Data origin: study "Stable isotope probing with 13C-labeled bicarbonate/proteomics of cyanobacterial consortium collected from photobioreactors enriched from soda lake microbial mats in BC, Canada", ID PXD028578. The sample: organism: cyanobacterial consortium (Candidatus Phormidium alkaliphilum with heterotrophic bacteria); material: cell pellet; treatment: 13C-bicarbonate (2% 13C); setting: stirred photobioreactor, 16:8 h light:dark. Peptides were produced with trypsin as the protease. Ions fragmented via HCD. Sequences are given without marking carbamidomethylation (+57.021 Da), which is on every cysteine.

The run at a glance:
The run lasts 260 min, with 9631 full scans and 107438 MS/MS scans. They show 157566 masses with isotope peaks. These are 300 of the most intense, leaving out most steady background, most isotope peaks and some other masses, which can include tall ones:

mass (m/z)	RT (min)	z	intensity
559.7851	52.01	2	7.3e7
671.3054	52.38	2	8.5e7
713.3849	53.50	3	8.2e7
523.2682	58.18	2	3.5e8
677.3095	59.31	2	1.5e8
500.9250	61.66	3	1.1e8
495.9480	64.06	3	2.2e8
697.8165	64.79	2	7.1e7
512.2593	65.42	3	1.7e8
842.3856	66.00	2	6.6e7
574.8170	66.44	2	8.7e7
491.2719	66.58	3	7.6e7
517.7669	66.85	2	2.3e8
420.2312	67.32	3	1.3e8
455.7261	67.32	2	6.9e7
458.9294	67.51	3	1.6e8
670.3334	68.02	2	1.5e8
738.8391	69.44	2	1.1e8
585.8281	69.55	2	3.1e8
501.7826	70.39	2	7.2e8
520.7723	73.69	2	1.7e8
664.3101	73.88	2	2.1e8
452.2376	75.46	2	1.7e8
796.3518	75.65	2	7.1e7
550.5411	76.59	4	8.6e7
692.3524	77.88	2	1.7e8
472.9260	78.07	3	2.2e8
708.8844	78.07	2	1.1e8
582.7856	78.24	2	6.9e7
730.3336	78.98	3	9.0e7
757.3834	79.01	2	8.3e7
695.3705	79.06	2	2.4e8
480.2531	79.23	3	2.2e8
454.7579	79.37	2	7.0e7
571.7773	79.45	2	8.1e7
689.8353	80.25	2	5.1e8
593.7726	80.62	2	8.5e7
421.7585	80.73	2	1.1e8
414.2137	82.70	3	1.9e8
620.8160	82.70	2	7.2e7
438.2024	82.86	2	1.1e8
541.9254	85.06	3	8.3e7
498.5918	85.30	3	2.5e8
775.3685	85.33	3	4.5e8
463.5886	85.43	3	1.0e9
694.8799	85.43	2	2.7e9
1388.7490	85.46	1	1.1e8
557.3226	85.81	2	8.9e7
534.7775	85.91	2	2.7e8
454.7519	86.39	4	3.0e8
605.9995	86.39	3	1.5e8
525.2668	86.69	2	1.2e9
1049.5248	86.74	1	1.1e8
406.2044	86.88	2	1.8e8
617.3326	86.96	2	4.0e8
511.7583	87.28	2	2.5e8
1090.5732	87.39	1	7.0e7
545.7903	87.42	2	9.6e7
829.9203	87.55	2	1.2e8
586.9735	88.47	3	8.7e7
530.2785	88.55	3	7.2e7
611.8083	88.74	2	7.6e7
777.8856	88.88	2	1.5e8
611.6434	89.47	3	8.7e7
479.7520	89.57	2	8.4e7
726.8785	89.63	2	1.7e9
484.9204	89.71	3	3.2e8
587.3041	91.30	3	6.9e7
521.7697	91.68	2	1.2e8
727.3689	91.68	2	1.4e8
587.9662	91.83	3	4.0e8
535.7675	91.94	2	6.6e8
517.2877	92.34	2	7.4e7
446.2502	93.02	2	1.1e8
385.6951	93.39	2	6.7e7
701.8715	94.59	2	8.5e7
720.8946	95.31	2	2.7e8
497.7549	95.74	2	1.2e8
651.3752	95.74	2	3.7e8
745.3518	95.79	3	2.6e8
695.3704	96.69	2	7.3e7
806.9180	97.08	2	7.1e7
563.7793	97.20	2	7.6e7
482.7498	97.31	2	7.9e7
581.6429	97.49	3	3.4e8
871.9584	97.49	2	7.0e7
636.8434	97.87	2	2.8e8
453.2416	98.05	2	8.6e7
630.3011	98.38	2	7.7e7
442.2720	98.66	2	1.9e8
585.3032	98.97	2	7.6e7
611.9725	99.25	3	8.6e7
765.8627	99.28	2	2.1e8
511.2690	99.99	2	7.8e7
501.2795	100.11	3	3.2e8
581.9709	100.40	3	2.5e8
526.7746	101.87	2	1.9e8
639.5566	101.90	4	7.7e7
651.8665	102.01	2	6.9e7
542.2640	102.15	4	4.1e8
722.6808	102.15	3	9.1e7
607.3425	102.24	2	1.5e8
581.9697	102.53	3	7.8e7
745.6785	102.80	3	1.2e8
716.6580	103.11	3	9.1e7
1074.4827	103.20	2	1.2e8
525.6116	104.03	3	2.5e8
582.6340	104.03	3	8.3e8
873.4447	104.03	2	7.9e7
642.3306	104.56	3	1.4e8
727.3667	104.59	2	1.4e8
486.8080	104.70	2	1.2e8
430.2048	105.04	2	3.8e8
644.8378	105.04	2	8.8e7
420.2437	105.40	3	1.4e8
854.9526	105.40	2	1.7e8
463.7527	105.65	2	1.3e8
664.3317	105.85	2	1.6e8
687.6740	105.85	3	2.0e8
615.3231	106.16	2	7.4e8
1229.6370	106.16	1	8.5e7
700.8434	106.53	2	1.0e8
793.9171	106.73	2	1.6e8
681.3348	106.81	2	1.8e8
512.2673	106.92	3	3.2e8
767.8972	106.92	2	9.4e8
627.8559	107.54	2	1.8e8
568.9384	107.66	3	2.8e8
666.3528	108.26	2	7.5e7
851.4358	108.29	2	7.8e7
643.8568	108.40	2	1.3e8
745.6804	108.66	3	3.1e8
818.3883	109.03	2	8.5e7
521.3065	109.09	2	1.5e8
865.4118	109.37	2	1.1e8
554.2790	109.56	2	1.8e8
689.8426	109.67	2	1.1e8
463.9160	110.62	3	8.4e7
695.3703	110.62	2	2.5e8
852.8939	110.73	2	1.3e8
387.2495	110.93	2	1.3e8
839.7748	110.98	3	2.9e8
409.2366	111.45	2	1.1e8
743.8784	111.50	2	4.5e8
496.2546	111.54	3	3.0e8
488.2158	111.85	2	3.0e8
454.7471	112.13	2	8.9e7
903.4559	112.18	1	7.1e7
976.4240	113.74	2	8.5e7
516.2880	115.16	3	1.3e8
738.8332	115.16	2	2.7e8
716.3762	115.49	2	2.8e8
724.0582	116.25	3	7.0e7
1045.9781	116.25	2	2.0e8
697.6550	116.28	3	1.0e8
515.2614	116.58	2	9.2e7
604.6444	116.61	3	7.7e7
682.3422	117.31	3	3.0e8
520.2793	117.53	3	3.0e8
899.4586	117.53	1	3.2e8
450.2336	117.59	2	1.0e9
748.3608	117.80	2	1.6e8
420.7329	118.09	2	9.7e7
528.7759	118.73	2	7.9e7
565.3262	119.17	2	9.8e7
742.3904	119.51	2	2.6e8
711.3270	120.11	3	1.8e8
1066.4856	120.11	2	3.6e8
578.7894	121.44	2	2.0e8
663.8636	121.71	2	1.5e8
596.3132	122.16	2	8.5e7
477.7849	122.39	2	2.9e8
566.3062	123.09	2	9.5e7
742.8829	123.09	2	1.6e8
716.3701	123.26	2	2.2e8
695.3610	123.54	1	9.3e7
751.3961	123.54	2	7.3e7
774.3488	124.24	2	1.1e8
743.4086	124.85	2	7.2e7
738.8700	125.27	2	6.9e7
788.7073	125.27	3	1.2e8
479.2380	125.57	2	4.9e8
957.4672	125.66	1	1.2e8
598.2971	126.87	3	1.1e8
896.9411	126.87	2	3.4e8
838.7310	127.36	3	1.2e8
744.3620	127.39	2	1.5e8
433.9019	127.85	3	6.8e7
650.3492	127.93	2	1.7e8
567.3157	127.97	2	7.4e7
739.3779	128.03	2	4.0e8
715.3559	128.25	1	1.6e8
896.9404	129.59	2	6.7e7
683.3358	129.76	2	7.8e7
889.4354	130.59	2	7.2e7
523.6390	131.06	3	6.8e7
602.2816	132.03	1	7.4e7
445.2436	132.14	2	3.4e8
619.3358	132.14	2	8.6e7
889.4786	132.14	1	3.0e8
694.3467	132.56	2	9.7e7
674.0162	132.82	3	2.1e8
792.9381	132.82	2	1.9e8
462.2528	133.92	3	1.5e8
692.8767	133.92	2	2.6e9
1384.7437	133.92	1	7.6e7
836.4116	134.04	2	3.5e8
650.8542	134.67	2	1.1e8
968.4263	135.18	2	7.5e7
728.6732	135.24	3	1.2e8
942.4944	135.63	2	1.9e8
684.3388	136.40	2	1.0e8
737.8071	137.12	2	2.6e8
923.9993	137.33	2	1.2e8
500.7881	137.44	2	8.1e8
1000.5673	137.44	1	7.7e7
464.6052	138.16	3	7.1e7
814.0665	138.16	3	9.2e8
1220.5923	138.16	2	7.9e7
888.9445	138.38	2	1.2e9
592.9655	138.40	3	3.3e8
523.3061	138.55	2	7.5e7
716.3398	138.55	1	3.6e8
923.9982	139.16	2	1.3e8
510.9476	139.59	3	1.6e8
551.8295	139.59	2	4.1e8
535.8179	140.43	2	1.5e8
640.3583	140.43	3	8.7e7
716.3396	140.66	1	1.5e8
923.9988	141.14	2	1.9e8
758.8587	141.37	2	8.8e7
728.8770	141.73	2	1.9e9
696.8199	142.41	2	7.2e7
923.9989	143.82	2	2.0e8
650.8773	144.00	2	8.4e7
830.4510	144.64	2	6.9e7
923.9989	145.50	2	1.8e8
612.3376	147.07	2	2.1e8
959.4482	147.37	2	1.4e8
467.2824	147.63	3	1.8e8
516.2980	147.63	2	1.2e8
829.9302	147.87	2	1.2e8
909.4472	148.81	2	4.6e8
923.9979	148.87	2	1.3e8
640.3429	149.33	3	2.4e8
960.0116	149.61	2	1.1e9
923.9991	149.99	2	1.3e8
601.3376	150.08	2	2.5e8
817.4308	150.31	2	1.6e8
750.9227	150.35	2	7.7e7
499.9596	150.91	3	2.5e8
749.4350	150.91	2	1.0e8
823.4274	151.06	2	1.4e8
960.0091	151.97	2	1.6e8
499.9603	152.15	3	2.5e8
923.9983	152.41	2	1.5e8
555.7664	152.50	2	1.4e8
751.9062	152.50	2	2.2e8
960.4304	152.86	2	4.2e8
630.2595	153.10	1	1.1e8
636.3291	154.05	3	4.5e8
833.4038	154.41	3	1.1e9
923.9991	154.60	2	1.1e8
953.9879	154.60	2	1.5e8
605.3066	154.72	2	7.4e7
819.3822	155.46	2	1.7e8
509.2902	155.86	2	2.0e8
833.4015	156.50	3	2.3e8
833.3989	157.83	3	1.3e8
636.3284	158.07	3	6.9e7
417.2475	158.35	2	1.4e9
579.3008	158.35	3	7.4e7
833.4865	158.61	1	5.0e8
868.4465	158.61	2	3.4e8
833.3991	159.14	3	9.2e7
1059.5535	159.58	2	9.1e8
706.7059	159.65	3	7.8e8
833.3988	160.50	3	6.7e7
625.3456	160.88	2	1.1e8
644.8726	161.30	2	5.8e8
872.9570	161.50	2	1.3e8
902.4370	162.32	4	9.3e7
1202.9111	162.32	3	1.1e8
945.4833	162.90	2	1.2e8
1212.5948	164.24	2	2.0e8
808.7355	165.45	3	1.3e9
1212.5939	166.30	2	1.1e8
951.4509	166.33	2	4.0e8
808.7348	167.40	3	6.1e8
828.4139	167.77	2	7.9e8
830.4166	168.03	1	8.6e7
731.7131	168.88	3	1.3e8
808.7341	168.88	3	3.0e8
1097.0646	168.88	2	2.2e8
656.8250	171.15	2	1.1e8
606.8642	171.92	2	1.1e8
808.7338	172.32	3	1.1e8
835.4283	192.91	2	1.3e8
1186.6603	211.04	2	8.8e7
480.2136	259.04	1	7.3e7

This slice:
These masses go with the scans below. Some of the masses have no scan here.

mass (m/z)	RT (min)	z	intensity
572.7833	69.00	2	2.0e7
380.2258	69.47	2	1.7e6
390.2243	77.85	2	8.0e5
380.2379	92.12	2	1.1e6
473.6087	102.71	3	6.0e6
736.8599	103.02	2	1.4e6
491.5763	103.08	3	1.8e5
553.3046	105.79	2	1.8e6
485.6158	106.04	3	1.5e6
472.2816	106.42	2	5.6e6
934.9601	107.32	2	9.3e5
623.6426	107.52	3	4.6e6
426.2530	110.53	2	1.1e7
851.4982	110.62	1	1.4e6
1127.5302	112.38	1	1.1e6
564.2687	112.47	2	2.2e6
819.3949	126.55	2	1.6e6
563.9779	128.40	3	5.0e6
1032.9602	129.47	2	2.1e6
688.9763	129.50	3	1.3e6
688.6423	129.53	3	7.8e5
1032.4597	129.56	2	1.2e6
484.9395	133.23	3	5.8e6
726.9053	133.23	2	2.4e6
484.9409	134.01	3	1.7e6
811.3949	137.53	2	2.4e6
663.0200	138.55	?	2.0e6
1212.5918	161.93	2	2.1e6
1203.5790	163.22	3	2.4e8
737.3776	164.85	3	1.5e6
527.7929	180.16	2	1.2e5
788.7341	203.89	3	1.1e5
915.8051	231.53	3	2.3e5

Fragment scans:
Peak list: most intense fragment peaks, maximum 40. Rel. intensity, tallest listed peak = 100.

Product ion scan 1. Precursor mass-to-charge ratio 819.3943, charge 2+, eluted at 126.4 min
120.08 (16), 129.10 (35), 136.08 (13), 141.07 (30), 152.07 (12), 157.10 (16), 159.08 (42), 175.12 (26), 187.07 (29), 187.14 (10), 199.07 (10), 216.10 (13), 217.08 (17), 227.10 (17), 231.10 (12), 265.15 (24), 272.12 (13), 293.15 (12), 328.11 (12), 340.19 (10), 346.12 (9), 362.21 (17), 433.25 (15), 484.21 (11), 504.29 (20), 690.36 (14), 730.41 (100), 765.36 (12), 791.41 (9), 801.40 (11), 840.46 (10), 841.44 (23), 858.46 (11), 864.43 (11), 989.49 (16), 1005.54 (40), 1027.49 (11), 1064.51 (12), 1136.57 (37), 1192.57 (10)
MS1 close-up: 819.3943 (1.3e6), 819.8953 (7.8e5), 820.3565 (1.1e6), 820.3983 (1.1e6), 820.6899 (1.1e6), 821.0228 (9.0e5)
Fragment ions: 136.08 = imm Y, 175.12 = y(1), 272.12 = b(3), 765.36 = y(7), 864.43 = y(8), 1027.49 = y(9)
Peptide matches: {"EAAPEIYVSGGIM(ox)ER": "probable"}

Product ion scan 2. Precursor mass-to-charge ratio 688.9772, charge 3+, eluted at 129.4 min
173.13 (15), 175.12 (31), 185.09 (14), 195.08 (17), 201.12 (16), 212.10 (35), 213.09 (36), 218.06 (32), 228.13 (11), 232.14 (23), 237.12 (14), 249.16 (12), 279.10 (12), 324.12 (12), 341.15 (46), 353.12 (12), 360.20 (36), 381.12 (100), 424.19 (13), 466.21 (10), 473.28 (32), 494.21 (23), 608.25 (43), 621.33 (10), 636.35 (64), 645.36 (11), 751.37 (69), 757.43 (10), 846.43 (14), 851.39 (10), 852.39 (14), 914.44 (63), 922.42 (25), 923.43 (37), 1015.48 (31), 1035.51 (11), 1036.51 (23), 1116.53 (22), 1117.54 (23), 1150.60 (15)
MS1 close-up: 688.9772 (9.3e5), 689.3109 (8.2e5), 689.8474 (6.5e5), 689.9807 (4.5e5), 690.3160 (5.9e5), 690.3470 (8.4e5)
Fragment ions: 175.12 = y(1), 185.09 = int PD-28, 212.10 = int NP, 213.09 = int PD, 218.06 = b(2), 228.13 = int IN, 232.14 = y(2), 279.10 = int YD, 341.15 = int PDQ, 353.12 = a(3), 360.20 = y(3), 381.12 = b(3), 466.21 = a(4), 473.28 = y(4), 494.21 = b(4), 608.25 = b(5), 636.35 = y(5), 751.37 = y(6), 914.44 = y(7), 1015.48 = y(8), 1116.53 = y(9), 1117.54 = y(9) isotope
Peptide matches: {"CGYINPDQTTYDYIQGR picked at isotope +1": "confident"}

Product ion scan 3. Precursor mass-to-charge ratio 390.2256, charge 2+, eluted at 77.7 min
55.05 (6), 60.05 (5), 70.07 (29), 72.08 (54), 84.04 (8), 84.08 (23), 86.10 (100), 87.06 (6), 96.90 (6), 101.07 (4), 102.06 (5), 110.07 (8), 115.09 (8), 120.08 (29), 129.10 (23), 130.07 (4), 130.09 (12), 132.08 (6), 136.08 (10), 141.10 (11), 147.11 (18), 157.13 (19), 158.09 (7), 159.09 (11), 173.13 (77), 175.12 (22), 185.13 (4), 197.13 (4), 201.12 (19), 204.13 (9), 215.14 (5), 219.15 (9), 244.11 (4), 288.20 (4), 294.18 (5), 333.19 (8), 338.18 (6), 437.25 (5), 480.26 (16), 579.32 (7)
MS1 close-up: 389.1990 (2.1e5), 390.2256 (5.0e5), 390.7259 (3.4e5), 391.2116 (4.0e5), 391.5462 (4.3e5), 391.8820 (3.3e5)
Fragment ions: 60.05 = a(1), 72.08 = imm V, 86.10 = imm L/I, 120.08 = imm F, 158.09 = y(1)-17, 173.13 = a(2), 175.12 = y(1), 201.12 = b(2), 333.19 = y(3), 480.26 = y(4), 579.32 = y(5)
Peptide matches: {"SIVFTGR": "confident"}

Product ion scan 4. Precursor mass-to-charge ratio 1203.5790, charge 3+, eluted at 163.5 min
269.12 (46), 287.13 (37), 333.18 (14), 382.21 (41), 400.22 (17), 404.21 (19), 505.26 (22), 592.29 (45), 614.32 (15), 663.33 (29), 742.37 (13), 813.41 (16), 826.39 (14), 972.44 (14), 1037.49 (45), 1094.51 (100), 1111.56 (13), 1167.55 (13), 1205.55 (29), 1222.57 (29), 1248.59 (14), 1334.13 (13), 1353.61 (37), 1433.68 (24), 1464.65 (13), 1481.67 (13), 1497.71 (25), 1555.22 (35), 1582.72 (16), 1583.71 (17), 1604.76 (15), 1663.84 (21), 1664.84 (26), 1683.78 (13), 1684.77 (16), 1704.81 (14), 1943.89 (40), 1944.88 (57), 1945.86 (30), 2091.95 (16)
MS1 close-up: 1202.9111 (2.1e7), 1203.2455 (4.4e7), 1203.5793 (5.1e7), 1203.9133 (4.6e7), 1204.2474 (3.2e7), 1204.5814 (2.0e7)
Fragment ions: nothing assigned
Peptide matches: none found

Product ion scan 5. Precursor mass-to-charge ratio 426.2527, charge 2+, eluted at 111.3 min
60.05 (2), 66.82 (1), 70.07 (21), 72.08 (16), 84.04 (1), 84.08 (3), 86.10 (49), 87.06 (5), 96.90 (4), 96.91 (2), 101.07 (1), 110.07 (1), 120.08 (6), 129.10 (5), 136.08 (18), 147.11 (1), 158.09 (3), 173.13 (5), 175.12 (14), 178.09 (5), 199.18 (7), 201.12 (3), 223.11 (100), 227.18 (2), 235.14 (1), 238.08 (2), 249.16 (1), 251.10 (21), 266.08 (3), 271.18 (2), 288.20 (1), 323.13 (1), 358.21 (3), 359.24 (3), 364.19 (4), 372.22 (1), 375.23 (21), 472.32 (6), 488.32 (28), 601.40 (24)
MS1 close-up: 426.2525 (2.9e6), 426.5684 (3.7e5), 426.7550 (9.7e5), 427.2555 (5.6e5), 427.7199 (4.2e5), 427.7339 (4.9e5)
Fragment ions: 60.05 = a(1), 86.10 = imm L/I, 136.08 = imm Y, 158.09 = y(1)-17, 173.13 = int IS-28, 175.12 = y(1), 199.18 = int LI-28, 201.12 = int IS, 223.11 = a(2), 227.18 = int LI, 251.10 = b(2), 271.18 = y(2)-17, 288.20 = y(2), 358.21 = y(3)-17, 364.19 = b(3), 375.23 = y(3), 488.32 = y(4), 601.40 = y(5)
Peptide matches: {"SYLISIR": "confident"}

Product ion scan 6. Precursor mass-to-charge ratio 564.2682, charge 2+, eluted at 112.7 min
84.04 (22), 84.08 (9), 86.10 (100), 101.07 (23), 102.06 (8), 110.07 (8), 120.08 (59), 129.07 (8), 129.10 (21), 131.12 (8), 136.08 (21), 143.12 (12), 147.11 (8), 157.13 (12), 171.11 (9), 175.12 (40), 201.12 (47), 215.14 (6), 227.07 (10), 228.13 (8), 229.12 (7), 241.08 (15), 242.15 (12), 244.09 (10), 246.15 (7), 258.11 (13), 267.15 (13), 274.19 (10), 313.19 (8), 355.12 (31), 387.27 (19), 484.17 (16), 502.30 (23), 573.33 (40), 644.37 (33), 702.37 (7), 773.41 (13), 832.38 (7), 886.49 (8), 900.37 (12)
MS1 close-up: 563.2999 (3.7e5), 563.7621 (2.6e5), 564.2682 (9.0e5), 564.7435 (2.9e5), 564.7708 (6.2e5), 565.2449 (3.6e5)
Fragment ions: 84.04 = a(1), 86.10 = imm L/I, 101.07 = imm Q, 102.06 = imm E, 175.12 = y(1), 201.12 = int DL-28, 227.07 = b(2), 229.12 = int DL, 244.09 = int DQ, 258.11 = int QE, 274.19 = y(2), 355.12 = b(3), 387.27 = y(3), 484.17 = b(4), 502.30 = y(4), 573.33 = y(5), 644.37 = y(6), 773.41 = y(7)
Peptide matches: {"(pyro)-QDQEAADLVR": "confident"}

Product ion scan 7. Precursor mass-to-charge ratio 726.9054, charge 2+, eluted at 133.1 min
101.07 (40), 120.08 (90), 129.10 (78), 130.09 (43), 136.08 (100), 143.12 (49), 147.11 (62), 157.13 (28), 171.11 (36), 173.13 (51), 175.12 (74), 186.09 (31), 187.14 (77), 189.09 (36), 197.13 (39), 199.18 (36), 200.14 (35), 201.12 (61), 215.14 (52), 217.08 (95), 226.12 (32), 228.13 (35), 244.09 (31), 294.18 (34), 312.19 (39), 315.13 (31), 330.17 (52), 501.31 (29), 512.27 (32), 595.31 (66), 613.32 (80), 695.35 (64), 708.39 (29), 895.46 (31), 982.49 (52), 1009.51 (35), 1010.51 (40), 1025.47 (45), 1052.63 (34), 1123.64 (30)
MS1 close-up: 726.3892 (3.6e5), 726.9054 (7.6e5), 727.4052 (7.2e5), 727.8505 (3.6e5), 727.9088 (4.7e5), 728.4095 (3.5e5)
Fragment ions: 129.10 = y(1)-18, 130.09 = y(1)-17, 147.11 = y(1), 189.09 = a(2), 217.08 = b(2), 330.17 = b(3), 1123.64 = y(11)
Peptide matches: {"SELASEAIHALALK": "probable"}

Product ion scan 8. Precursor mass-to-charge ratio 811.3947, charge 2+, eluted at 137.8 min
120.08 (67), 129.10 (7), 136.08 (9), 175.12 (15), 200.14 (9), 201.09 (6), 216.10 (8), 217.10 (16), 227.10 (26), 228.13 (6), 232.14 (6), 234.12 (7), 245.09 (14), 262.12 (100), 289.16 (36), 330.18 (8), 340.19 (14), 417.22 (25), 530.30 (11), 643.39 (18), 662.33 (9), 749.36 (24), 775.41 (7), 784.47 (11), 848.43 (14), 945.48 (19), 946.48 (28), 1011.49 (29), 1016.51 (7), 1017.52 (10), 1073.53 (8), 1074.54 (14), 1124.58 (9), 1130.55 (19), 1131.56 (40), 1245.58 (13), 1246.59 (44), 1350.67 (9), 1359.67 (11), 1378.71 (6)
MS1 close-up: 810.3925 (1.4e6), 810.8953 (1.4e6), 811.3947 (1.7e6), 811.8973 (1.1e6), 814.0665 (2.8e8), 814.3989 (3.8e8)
Against scan 1, the neutral mass is about 16.00 Da lighter. Recurring here: scan 1's y(1). Moved by the same mass: that scan's y(7) to 749.36, y(8) to 848.43, y(9) to 1011.49.
Fragment ions: 136.08 = imm Y, 175.12 = y(1), 201.09 = b(2), 662.33 = y(6), 749.36 = y(7), 848.43 = y(8), 1011.49 = y(9), 1124.58 = y(10), 1350.67 = y(12)
Peptide matches: {"EAAPEIYVSGGIMER": "confident"}

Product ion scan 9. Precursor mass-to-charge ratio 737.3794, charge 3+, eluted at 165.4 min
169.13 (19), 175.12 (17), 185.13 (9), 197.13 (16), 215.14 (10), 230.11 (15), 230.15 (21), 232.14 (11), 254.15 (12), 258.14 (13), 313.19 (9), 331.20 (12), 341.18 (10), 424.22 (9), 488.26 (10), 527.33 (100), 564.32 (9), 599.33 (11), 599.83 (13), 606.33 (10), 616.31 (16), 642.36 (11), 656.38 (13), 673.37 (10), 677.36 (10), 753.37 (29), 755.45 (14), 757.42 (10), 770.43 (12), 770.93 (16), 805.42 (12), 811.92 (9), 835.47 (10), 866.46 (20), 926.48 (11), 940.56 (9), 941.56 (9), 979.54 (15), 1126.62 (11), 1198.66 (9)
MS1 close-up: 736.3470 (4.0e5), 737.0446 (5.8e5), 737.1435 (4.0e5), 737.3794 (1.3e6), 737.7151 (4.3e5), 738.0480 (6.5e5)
Fragment ions: nothing assigned
Peptide matches: not identified

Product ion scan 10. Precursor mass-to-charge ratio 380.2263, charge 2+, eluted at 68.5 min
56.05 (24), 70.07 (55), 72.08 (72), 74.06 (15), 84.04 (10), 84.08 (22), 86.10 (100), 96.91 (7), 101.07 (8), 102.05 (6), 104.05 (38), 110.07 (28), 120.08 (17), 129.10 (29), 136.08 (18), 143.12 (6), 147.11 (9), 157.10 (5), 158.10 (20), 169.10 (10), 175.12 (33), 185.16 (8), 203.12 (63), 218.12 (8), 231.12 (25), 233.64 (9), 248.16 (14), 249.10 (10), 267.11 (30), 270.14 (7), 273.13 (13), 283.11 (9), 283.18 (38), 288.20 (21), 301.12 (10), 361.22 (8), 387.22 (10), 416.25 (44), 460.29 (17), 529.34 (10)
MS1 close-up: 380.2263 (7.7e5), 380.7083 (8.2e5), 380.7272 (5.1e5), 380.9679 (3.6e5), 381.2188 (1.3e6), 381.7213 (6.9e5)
Fragment ions: 70.07 = imm P, 72.08 = imm V, 74.06 = imm T, 84.08 = imm K-17, 86.10 = imm L/I, 104.05 = imm M, 129.10 = y(1)-18, 147.11 = y(1), 169.10 = int PA, 203.12 = a(2), 231.12 = b(2), 248.16 = y(2), 270.14 = int PAT, 416.25 = y(4), 529.34 = y(5)
Peptide matches: {"MVIPATK": "probable"}

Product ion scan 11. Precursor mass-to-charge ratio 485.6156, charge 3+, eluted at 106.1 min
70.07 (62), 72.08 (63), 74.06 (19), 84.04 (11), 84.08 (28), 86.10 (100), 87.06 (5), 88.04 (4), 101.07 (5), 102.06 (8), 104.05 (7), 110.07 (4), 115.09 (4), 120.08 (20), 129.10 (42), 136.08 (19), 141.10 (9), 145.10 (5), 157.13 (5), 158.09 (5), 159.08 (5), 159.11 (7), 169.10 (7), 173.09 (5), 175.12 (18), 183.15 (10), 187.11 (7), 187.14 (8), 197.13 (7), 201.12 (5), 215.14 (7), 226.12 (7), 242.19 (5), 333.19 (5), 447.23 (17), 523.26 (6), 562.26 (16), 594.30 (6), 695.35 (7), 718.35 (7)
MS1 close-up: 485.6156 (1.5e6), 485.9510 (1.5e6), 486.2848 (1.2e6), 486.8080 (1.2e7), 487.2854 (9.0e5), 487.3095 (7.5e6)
Fragment ions: 70.07 = imm P, 72.08 = imm V, 74.06 = imm T, 84.08 = imm K-17, 86.10 = imm L/I, 87.06 = imm N, 88.04 = imm D, 141.10 = int PA-28, 158.09 = y(1)-17, 159.08 = int GT, 169.10 = int PA, 175.12 = y(1), 187.14 = int IT-28, 197.13 = int IT-18, 215.14 = int IT, 226.12 = int PAG, 242.19 = b(2), 333.19 = y(3), 447.23 = y(4), 562.26 = y(5), 718.35 = y(7)
Peptide matches: {"LKITIPAGVDNGTR": "probable"}

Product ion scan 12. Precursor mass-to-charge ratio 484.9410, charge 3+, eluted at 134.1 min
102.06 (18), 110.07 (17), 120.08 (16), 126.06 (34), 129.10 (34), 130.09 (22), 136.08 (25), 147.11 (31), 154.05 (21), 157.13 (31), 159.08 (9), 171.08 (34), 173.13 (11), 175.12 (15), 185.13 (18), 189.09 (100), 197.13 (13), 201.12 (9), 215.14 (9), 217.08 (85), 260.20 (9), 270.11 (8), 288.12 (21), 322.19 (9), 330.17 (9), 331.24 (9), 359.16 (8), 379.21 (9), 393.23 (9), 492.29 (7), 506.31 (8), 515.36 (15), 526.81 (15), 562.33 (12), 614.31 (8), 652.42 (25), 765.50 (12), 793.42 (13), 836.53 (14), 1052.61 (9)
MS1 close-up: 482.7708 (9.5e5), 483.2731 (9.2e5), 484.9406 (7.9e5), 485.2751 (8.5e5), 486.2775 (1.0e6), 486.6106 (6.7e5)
Same neutral mass as scan 7, in a different charge state. Shared peaks include that scan's b(2), b(3) and y(1).
Fragment ions: 102.06 = imm E, 110.07 = imm H, 129.10 = y(1)-18, 130.09 = y(1)-17, 147.11 = y(1), 157.13 = int LA-28, 159.08 = int AS, 185.13 = int LA, 189.09 = a(2), 217.08 = b(2), 260.20 = y(2), 270.11 = int ASE-18, 288.12 = int ASE, 322.19 = int AIH, 330.17 = b(3), 331.24 = y(3), 359.16 = int ASEA, 393.23 = int AIHA, 515.36 = y(5), 526.81 = y(10)(2+), 562.33 = y(11)(2+), 652.42 = y(6), 765.50 = y(7), 836.53 = y(8), 1052.61 = y(10)
Peptide matches: {"SELASEAIHALALK": "confident"}

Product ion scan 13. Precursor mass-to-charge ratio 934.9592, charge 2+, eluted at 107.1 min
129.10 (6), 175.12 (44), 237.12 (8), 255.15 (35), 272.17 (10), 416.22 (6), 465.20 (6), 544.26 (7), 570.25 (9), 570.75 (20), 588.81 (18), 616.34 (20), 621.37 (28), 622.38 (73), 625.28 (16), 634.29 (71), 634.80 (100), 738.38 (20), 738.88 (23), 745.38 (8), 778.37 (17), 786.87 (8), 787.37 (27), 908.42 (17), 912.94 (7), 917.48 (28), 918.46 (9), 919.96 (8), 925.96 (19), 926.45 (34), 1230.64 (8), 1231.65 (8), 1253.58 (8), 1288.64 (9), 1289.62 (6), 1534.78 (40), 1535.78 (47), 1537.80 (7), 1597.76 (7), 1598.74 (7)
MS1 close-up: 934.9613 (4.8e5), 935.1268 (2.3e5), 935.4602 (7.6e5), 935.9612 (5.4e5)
Fragment ions: 175.12 = y(1), 237.12 = a(2), 255.15 = y(2)-17, 272.17 = y(2), 416.22 = y(4), 465.20 = b(4), 588.81 = y(10)(2+), 616.34 = y(6), 738.38 = y(13)(2+), 738.88 = y(13)(2+) isotope, 745.38 = y(7), 925.96 = prec-18(2+), 926.45 = prec-17(2+), 1253.58 = b(10), 1288.64 = y(11)-17, 1597.76 = b(14)
Peptide matches: {"YTEAVEQFRESIGSPR": "confident"}

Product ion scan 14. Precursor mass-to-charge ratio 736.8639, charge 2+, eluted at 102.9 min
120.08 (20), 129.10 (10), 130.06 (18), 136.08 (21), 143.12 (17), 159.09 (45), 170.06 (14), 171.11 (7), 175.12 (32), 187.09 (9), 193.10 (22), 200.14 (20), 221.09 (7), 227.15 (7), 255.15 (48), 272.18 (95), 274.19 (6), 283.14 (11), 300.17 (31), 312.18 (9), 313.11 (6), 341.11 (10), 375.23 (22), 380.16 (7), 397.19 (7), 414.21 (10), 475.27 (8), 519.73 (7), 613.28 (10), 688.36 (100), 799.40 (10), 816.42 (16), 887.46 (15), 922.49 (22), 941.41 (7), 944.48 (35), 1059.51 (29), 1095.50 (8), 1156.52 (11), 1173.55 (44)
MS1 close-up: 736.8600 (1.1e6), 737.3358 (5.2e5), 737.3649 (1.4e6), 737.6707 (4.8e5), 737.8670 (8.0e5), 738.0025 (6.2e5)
Fragment ions: 159.09 = imm W, 175.12 = y(1), 272.18 = a(2), 274.19 = y(2), 300.17 = b(2), 375.23 = y(3), 397.19 = b(3)-17, 414.21 = b(3), 688.36 = y(6), 799.40 = y(7)-17, 816.42 = y(7), 887.46 = y(8), 944.48 = y(9), 1059.51 = y(10), 1156.52 = y(11)-17, 1173.55 = y(11)
Peptide matches: {"WLNN(deam)GAQPTDTVR": "confident"}

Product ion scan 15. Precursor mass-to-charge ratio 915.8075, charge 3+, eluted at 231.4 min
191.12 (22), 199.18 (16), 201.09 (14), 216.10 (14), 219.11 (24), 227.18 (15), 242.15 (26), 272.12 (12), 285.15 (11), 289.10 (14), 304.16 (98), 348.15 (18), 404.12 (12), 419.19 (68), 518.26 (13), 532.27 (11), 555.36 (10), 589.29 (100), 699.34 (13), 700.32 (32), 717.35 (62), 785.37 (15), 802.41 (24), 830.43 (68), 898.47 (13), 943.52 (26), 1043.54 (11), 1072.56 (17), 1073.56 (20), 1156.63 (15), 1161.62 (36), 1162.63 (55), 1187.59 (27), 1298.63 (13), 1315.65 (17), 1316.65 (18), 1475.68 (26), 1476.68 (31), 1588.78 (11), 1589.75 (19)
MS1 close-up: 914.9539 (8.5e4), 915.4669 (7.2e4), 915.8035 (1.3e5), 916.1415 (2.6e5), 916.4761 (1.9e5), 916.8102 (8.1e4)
Fragment ions: 191.12 = a(2), 199.18 = int IL-28, 201.09 = int AE, 219.11 = b(2), 227.18 = int IL, 242.15 = int LQ, 272.12 = int AEA, 285.15 = int GNI, 289.10 = int CQ, 304.16 = y(2), 348.15 = b(3), 404.12 = int CQD, 419.19 = b(4), 518.26 = b(5), 532.27 = y(4), 589.29 = y(5), 699.34 = y(6)-18, 700.32 = y(6)-17, 717.35 = y(6), 802.41 = b(8), 830.43 = y(7), 898.47 = b(9)-17, 943.52 = y(8), 1072.56 = y(9), 1073.56 = y(9) isotope, 1156.63 = b(11), 1187.59 = y(10), 1315.65 = y(11), 1316.65 = y(11) isotope, 1475.68 = y(12), 1476.68 = y(12) isotope
Peptide matches: {"FAEAVGNILLQLCQDELLQGLDER picked at isotope +1": "confident"}

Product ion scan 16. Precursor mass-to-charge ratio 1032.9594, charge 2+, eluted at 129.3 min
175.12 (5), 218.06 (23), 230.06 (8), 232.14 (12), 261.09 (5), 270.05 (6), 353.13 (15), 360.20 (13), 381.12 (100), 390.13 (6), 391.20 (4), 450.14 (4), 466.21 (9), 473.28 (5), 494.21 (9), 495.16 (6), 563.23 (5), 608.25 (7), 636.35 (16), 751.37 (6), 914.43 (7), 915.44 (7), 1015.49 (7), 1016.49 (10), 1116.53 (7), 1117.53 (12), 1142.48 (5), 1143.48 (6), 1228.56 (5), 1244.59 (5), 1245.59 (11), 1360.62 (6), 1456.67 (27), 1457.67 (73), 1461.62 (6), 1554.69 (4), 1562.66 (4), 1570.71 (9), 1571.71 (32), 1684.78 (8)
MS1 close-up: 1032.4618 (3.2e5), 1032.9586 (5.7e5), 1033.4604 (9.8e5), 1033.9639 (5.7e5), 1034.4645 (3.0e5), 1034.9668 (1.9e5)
Fragment ions: 175.12 = y(1), 218.06 = b(2), 232.14 = y(2), 353.13 = a(3), 360.20 = y(3), 381.12 = b(3), 391.20 = int YIN, 466.21 = a(4), 473.28 = y(4), 494.21 = b(4), 608.25 = b(5), 636.35 = y(5), 751.37 = y(6), 914.43 = y(7), 915.44 = y(7) isotope, 1015.49 = y(8), 1016.49 = y(8) isotope, 1116.53 = y(9), 1117.53 = y(9) isotope, 1244.59 = y(10), 1245.59 = y(10) isotope, 1456.67 = y(12), 1457.67 = y(12) isotope, 1570.71 = y(13), 1571.71 = y(13) isotope
Peptide matches: {"CGYINPDQTTYDYIQGR picked at isotope +1": "probable"}

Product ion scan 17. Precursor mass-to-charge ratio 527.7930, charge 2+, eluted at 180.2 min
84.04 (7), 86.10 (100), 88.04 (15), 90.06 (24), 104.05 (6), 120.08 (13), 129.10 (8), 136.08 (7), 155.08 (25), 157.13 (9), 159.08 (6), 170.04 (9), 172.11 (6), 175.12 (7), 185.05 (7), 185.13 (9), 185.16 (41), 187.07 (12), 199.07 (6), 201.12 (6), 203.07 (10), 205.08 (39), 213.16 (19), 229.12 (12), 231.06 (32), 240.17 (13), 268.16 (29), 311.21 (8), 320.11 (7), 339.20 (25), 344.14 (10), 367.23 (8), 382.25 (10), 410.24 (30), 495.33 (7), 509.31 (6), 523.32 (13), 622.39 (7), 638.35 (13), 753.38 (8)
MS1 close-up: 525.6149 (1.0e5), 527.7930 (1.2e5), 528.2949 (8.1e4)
Fragment ions: 86.10 = imm L/I, 88.04 = imm D, 90.06 = y(1), 155.08 = int PG, 157.13 = int IA-28, 185.13 = int IA, 185.16 = a(2), 187.07 = y(2)-18, 201.12 = int LD-28, 203.07 = int DD-28, 205.08 = y(2), 213.16 = b(2), 229.12 = int LD, 231.06 = int DD, 268.16 = int LPG, 320.11 = y(3), 339.20 = int PGIA, 344.14 = int LDD, 367.23 = b(4), 410.24 = int PGIAA, 523.32 = int PGIAAL, 622.39 = b(7)
Peptide matches: {"VLPGIAALDDA": "confident"}

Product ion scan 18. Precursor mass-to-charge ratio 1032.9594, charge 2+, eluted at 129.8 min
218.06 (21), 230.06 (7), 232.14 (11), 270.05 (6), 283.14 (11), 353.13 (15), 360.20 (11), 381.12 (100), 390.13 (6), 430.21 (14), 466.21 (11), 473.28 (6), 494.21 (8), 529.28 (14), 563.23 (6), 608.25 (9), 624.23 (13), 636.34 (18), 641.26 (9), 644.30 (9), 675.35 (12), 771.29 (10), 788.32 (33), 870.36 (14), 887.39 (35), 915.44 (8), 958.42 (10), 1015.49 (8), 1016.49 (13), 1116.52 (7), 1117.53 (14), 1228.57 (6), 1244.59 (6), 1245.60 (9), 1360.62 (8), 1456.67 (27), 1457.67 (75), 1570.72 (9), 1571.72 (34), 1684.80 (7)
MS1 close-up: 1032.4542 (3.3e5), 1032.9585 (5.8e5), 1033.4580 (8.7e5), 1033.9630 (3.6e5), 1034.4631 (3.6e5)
Fragment ions: 218.06 = b(2), 232.14 = y(2), 353.13 = a(3), 360.20 = y(3), 381.12 = b(3), 466.21 = a(4), 473.28 = y(4), 494.21 = b(4), 608.25 = b(5), 636.34 = y(5), 1015.49 = y(8), 1016.49 = y(8) isotope, 1116.52 = y(9), 1244.59 = y(10), 1245.60 = y(10) isotope, 1456.67 = y(12), 1457.67 = y(12) isotope, 1570.72 = y(13), 1571.72 = y(13) isotope
Peptide matches: {"CGYINPDQTTYDYIQGR picked at isotope +1": "confident"}

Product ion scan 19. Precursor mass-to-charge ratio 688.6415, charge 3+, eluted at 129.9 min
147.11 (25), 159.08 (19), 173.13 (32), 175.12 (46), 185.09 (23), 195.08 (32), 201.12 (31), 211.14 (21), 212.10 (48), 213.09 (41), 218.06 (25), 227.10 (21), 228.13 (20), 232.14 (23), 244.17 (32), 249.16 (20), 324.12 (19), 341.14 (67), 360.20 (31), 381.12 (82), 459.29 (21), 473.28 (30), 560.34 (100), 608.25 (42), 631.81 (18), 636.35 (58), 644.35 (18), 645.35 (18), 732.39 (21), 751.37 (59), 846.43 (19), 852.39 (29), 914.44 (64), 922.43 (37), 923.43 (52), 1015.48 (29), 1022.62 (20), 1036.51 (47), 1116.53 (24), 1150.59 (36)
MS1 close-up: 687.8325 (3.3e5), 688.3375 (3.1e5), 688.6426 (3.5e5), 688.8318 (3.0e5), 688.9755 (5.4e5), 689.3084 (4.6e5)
Fragment ions: 175.12 = y(1), 218.06 = b(2), 232.14 = y(2), 341.14 = int PDQ, 360.20 = y(3), 381.12 = b(3), 473.28 = y(4), 608.25 = b(5), 636.35 = y(5), 751.37 = y(6), 914.44 = y(7), 1015.48 = y(8), 1116.53 = y(9)
Peptide matches: {"CGYINPDQTTYDYIQGR": "confident"}

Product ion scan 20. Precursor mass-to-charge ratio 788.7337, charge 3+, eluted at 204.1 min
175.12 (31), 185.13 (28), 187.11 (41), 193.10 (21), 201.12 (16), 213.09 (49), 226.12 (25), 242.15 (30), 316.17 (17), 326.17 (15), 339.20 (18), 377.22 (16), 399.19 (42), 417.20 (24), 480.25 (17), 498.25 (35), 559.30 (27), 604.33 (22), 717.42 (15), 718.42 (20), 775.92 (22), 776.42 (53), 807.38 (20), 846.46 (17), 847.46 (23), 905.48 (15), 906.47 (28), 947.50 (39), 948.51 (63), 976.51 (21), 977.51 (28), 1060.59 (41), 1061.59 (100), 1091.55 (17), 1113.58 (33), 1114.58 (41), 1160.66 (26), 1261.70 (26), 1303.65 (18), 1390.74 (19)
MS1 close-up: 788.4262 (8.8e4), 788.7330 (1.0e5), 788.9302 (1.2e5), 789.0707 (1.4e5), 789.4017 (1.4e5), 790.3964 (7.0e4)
Fragment ions: 175.12 = y(1), 185.13 = b(2), 242.15 = b(3), 480.25 = y(9)-17(2+), 775.92 = y(14)(2+), 905.48 = y(8), 976.51 = y(9), 1113.58 = y(10), 1114.58 = y(10) isotope
Peptide matches: {"ALGYMYDPQLVHALFAGVNER": "probable"}

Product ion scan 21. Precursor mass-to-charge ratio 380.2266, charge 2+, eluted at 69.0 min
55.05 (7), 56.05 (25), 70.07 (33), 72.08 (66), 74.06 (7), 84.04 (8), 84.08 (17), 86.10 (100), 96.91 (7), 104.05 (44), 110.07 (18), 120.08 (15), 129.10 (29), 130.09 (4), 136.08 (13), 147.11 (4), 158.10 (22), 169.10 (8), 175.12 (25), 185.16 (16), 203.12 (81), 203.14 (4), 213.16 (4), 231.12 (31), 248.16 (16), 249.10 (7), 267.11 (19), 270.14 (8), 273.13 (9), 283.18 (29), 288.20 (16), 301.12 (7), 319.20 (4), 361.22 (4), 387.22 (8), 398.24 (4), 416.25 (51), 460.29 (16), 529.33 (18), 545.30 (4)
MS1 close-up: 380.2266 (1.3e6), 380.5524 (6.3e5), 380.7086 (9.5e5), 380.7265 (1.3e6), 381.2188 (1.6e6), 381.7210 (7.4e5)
Same precursor as scan 10. Shared peaks include scan 10's b(2), y(1), y(2), y(4) and y(5).
Fragment ions: 70.07 = imm P, 72.08 = imm V, 74.06 = imm T, 84.08 = imm K-17, 86.10 = imm L/I, 104.05 = imm M, 129.10 = y(1)-18, 130.09 = y(1)-17, 147.11 = y(1), 169.10 = int PA, 185.16 = int VI-28, 203.12 = a(2), 213.16 = int VI, 231.12 = b(2), 248.16 = y(2), 270.14 = int PAT, 319.20 = y(3), 398.24 = y(4)-18, 416.25 = y(4), 529.33 = y(5)
Peptide matches: {"MVIPATK": "confident"}

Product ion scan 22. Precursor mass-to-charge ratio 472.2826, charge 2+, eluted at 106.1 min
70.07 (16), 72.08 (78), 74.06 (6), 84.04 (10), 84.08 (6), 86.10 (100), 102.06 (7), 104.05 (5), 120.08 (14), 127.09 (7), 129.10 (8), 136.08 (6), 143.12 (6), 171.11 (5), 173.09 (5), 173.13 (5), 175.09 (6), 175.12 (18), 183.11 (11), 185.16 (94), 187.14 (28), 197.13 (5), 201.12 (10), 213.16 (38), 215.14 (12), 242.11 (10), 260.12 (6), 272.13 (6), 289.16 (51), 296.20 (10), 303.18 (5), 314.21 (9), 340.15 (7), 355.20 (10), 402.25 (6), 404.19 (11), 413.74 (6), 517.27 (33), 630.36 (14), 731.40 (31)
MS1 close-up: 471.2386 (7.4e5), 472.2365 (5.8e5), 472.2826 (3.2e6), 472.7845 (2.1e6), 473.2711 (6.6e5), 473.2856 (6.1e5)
Fragment ions: 72.08 = imm V, 74.06 = imm T, 84.04 = imm Q-17, 86.10 = imm L/I, 173.13 = int VT-28, 175.12 = y(1), 183.11 = int VT-18, 185.16 = a(2), 187.14 = int TL-28, 197.13 = int TL-18, 201.12 = int VT, 213.16 = b(2), 215.14 = int TL, 296.20 = b(3)-18, 303.18 = y(2), 314.21 = b(3), 402.25 = y(3), 517.27 = y(4), 630.36 = y(5), 731.40 = y(6)
Peptide matches: {"IVTLDVQR": "confident"}

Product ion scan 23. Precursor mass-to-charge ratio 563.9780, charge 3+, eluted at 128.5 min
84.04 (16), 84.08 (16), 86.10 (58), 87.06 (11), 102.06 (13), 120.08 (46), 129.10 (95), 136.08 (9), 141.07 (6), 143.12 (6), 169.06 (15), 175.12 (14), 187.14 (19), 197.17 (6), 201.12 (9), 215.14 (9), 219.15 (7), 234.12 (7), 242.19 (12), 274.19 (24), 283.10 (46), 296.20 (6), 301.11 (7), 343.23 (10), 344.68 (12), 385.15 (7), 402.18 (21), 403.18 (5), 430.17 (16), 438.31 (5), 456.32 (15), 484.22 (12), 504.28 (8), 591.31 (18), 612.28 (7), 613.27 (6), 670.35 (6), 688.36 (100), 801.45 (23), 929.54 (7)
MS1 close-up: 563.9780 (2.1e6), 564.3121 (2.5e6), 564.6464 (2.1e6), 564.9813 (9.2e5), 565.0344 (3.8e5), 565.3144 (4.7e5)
Fragment ions: 84.04 = imm E-18, 84.08 = imm K-17, 86.10 = imm L/I, 87.06 = imm N, 102.06 = a(1), 120.08 = imm F, 169.06 = b(2)-18, 175.12 = y(1), 187.14 = int TL-28, 201.12 = int VT, 215.14 = int TL, 242.19 = int LK, 274.19 = y(2), 283.10 = b(3)-18, 301.11 = b(3), 343.23 = int TLK, 344.68 = y(6)(2+), 430.17 = b(4)-18, 456.32 = int TLKL, 504.28 = y(4), 591.31 = y(5), 670.35 = y(6)-18, 688.36 = y(6), 801.45 = y(7), 929.54 = y(8)
Peptide matches: {"EGNFVTLKLPSTEVR": "confident"}

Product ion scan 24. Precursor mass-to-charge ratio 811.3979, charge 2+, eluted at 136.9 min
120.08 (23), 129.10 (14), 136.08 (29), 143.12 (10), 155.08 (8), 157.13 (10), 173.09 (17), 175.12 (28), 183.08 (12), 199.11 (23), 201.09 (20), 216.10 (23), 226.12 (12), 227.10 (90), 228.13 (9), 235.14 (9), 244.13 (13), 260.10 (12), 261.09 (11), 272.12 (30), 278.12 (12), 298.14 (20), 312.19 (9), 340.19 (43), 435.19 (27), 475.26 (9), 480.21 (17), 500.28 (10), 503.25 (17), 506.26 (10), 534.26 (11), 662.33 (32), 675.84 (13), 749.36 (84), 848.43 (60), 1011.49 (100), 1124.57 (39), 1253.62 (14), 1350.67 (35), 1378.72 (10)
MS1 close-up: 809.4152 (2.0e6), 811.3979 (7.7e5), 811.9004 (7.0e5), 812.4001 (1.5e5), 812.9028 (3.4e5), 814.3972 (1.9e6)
Same precursor as scan 8. The peaks in common include scan 8's b(2), y(1), y(6), y(7), y(8), y(9), y(10) and y(12).
Fragment ions: 136.08 = imm Y, 173.09 = a(2), 175.12 = y(1), 183.08 = b(2)-18, 199.11 = int PE-28, 201.09 = b(2), 227.10 = int PE, 228.13 = int GGI, 244.13 = a(3), 261.09 = int ME, 272.12 = b(3), 298.14 = int APE, 340.19 = int PEI, 480.21 = b(5)-18, 503.25 = int PEIY, 662.33 = y(6), 675.84 = y(12)(2+), 749.36 = y(7), 848.43 = y(8), 1011.49 = y(9), 1124.57 = y(10), 1253.62 = y(11), 1350.67 = y(12)
Peptide matches: {"EAAPEIYVSGGIMER": "confident"}

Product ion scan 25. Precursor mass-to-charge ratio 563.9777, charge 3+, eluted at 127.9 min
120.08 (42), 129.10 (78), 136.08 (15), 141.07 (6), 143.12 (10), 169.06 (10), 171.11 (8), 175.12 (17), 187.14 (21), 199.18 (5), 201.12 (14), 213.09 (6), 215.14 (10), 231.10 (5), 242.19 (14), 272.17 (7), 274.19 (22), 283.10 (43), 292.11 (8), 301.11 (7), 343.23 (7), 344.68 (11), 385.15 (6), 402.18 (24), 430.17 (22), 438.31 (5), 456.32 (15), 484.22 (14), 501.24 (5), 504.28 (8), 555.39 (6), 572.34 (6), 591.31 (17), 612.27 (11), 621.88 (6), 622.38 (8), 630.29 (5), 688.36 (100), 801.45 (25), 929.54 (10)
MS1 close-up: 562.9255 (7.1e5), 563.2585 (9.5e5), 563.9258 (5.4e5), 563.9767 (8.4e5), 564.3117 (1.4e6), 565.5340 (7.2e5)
Same precursor as scan 23. The peaks in common include that scan's y(1), y(2), y(4), y(5), y(6), y(6)(2+), y(7) and y(8).
Fragment ions: 120.08 = imm F, 169.06 = b(2)-18, 175.12 = y(1), 187.14 = int TL-28, 201.12 = int VT, 213.09 = int TE-18, 215.14 = int TL, 231.10 = int TE, 242.19 = int LK, 274.19 = y(2), 283.10 = b(3)-18, 301.11 = b(3), 343.23 = int TLK, 344.68 = y(6)(2+), 430.17 = b(4)-18, 456.32 = int TLKL, 504.28 = y(4), 572.34 = y(10)(2+), 591.31 = y(5), 621.88 = y(11)(2+), 622.38 = y(11)(2+) isotope, 630.29 = b(6)-18, 688.36 = y(6), 801.45 = y(7), 929.54 = y(8)
Peptide matches: {"EGNFVTLKLPSTEVR": "confident"}

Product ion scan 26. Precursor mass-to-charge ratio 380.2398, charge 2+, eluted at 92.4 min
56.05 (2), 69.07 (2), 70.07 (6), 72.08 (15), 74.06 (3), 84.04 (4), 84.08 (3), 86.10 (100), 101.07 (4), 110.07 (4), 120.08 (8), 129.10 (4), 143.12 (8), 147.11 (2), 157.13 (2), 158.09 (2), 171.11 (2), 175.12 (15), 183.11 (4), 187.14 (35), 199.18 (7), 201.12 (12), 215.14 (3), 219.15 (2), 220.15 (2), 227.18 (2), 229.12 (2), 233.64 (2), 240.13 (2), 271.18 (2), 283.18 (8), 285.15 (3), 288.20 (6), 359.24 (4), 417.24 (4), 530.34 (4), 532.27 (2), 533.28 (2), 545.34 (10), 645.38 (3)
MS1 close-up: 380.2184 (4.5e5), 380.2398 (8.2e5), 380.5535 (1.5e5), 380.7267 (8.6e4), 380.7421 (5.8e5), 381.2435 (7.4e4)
Fragment ions: 74.06 = a(1), 86.10 = imm L/I, 143.12 = int IG-28, 158.09 = y(1)-17, 171.11 = int IG, 175.12 = y(1), 183.11 = int SL-18, 187.14 = a(2), 199.18 = int LL-28, 201.12 = int SL, 215.14 = b(2), 227.18 = int LL, 271.18 = y(2)-17, 288.20 = y(2), 545.34 = y(5)
Peptide matches: {"TIGSLLR": "probable"}

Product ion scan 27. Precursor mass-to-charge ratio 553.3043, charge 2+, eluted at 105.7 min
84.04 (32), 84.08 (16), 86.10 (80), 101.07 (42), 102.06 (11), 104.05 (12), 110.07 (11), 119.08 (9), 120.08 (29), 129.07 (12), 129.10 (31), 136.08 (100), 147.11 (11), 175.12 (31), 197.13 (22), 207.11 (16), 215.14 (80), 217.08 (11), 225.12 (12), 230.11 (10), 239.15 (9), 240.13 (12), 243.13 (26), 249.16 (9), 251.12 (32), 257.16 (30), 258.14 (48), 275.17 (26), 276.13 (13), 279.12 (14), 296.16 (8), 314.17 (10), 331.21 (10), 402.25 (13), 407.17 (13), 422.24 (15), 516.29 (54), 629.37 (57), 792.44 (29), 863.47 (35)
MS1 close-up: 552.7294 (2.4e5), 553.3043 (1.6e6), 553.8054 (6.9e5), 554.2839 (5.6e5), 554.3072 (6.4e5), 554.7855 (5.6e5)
Fragment ions: 84.04 = imm E-18, 86.10 = imm L/I, 101.07 = int AG-28, 102.06 = a(1), 129.07 = int AG, 136.08 = imm Y, 175.12 = y(1), 215.14 = a(2), 225.12 = b(2)-18, 243.13 = b(2), 257.16 = y(2)-17, 296.16 = b(3)-18, 314.17 = b(3), 331.21 = y(3), 402.25 = y(4), 516.29 = y(5), 629.37 = y(6), 792.44 = y(7), 863.47 = y(8)
Peptide matches: {"ELAYLNAGVR": "confident"}

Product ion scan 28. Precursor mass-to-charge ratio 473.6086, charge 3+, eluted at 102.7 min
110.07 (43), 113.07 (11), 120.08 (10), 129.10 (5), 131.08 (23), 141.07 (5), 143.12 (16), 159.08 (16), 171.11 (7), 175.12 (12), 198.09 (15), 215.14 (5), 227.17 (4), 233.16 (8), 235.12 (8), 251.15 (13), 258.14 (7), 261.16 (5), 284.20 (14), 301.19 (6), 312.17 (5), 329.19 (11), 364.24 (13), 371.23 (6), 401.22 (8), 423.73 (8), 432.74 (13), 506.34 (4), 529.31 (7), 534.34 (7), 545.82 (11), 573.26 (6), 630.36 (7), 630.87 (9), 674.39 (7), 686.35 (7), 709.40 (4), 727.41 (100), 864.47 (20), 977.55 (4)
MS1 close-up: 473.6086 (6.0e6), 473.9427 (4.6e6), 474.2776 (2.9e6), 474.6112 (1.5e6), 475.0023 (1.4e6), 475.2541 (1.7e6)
Fragment ions: 110.07 = imm H, 131.08 = a(2), 141.07 = b(2)-18, 143.12 = int GI-28, 159.08 = b(2), 171.11 = int GI, 175.12 = y(1), 198.09 = b(3)-18, 227.17 = int IL, 235.12 = int HP, 251.15 = int LH, 258.14 = int SGI, 284.20 = int GIL, 312.17 = y(3)-17, 329.19 = y(3), 371.23 = int SGIL, 423.73 = y(8)-18(2+), 432.74 = y(8)(2+), 529.31 = y(5), 545.82 = b(11)(2+), 630.36 = y(6), 630.87 = y(12)(2+), 674.39 = y(13)(2+), 709.40 = y(7)-18, 727.41 = y(7), 864.47 = y(8), 977.55 = b(10)
Peptide matches: {"ASGILLHPTSLPGR": "confident"}

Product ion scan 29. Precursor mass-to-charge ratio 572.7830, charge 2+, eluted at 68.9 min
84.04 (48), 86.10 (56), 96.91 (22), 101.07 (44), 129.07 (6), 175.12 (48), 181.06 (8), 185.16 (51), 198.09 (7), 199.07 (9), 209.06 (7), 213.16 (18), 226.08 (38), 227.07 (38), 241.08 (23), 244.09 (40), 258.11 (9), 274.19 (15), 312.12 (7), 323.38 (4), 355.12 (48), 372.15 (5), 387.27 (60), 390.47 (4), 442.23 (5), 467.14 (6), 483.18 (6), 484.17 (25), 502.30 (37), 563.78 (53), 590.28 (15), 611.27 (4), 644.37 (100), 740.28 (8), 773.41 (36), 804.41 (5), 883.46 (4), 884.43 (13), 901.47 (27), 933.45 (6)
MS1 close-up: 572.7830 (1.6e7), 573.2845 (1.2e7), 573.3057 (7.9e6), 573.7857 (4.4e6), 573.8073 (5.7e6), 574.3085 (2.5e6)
Against scan 6, this peptide measures about 17.03 Da heavier. Recurring here: that scan's y(1), y(2), y(3), y(4), y(6) and y(7). Shifted by that mass: that scan's b(2) to 244.09, b(3) to 372.15.
Fragment ions: 84.04 = imm E-18, 86.10 = imm L/I, 101.07 = a(1), 175.12 = y(1), 185.16 = int LV-28, 213.16 = int LV, 226.08 = b(2)-18, 227.07 = b(2)-17, 244.09 = b(2), 258.11 = int QE, 274.19 = y(2), 355.12 = b(3)-17, 372.15 = b(3), 387.27 = y(3), 442.23 = y(8)-18(2+), 483.18 = b(4)-18, 484.17 = b(4)-17, 502.30 = y(4), 563.78 = prec-18(2+), 644.37 = y(6), 773.41 = y(7), 883.46 = y(8)-18, 901.47 = y(8)
Peptide matches: {"QDQEAADLVR": "confident"}

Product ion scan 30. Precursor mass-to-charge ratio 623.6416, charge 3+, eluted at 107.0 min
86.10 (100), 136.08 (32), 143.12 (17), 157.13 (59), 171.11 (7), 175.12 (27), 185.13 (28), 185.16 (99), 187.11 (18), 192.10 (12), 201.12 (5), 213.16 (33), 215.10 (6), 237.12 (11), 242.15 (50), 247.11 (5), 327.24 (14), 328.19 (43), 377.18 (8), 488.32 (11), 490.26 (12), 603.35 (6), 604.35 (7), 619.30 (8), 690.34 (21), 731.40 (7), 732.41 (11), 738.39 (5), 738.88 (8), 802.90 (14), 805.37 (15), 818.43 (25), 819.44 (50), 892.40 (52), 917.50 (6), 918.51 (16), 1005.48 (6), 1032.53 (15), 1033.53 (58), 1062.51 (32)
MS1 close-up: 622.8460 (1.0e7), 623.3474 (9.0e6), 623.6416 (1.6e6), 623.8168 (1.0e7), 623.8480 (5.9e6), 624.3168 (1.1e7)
Fragment ions: 86.10 = imm L/I, 136.08 = imm Y, 175.12 = y(1), 237.12 = a(2), 247.11 = b(2)-18, 738.39 = y(13)(2+), 802.90 = y(14)(2+)
Peptide matches: {"YTEAVEQFRESIGSPR": "possible"}
Likely interfering peptide: ALGLSDAEISDR [z=2] - 185.13 = b(2), 242.15 = b(3), 377.18 = y(3), 490.26 = y(4), 619.30 = y(5), 690.34 = y(6), 805.37 = y(7), 892.40 = y(8), 1005.48 = y(9), 1062.51 = y(10)

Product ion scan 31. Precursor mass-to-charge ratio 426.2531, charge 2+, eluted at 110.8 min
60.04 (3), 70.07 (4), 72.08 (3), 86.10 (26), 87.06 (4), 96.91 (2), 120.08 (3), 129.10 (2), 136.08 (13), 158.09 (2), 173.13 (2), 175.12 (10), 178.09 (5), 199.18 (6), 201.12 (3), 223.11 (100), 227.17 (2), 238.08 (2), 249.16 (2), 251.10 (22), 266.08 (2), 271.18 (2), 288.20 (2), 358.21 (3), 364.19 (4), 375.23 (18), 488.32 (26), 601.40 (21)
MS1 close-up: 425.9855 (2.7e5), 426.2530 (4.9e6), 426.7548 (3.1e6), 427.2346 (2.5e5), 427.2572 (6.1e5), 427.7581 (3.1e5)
Same precursor as scan 5. The peaks in common include scan 5's b(2), b(3), y(1), y(2), y(3), y(4) and y(5).
Fragment ions: 60.04 = a(1), 86.10 = imm L/I, 136.08 = imm Y, 158.09 = y(1)-17, 173.13 = int IS-28, 175.12 = y(1), 199.18 = int LI-28, 201.12 = int IS, 223.11 = a(2), 227.17 = int LI, 251.10 = b(2), 271.18 = y(2)-17, 288.20 = y(2), 358.21 = y(3)-17, 364.19 = b(3), 375.23 = y(3), 488.32 = y(4), 601.40 = y(5)
Peptide matches: {"SYLISIR": "confident"}

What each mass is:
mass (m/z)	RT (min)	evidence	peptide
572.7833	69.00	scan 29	QDQEAADLVR
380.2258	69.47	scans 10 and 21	MVIPATK
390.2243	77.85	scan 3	SIVFTGR
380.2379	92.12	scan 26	TIGSLLR
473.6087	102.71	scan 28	ASGILLHPTSLPGR
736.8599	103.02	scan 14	WLNN(deam)GAQPTDTVR
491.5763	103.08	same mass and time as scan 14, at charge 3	WLNN(deam)GAQPTDTVR
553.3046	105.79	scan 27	ELAYLNAGVR
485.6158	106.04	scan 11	LKITIPAGVDNGTR
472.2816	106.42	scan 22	IVTLDVQR
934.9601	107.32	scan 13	YTEAVEQFRESIGSPR
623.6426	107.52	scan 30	YTEAVEQFRESIGSPR (uncertain)
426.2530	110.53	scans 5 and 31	SYLISIR
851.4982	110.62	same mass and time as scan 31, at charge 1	SYLISIR
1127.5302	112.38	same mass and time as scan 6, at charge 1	(pyro)-QDQEAADLVR
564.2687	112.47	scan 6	(pyro)-QDQEAADLVR
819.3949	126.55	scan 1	EAAPEIYVSGGIM(ox)ER
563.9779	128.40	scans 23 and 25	EGNFVTLKLPSTEVR
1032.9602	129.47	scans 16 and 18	CGYINPDQTTYDYIQGR picked at isotope +1
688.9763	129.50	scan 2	CGYINPDQTTYDYIQGR picked at isotope +1
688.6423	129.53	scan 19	CGYINPDQTTYDYIQGR
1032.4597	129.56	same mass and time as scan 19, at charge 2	CGYINPDQTTYDYIQGR
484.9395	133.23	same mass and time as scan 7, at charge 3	SELASEAIHALALK
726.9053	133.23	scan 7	SELASEAIHALALK
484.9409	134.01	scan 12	SELASEAIHALALK
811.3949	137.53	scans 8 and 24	EAAPEIYVSGGIMER
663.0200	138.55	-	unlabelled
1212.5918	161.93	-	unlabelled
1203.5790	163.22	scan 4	unlabelled
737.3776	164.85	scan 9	unlabelled
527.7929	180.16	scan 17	VLPGIAALDDA
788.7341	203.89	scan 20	ALGYMYDPQLVHALFAGVNER
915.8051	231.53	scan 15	FAEAVGNILLQLCQDELLQGLDER picked at isotope +1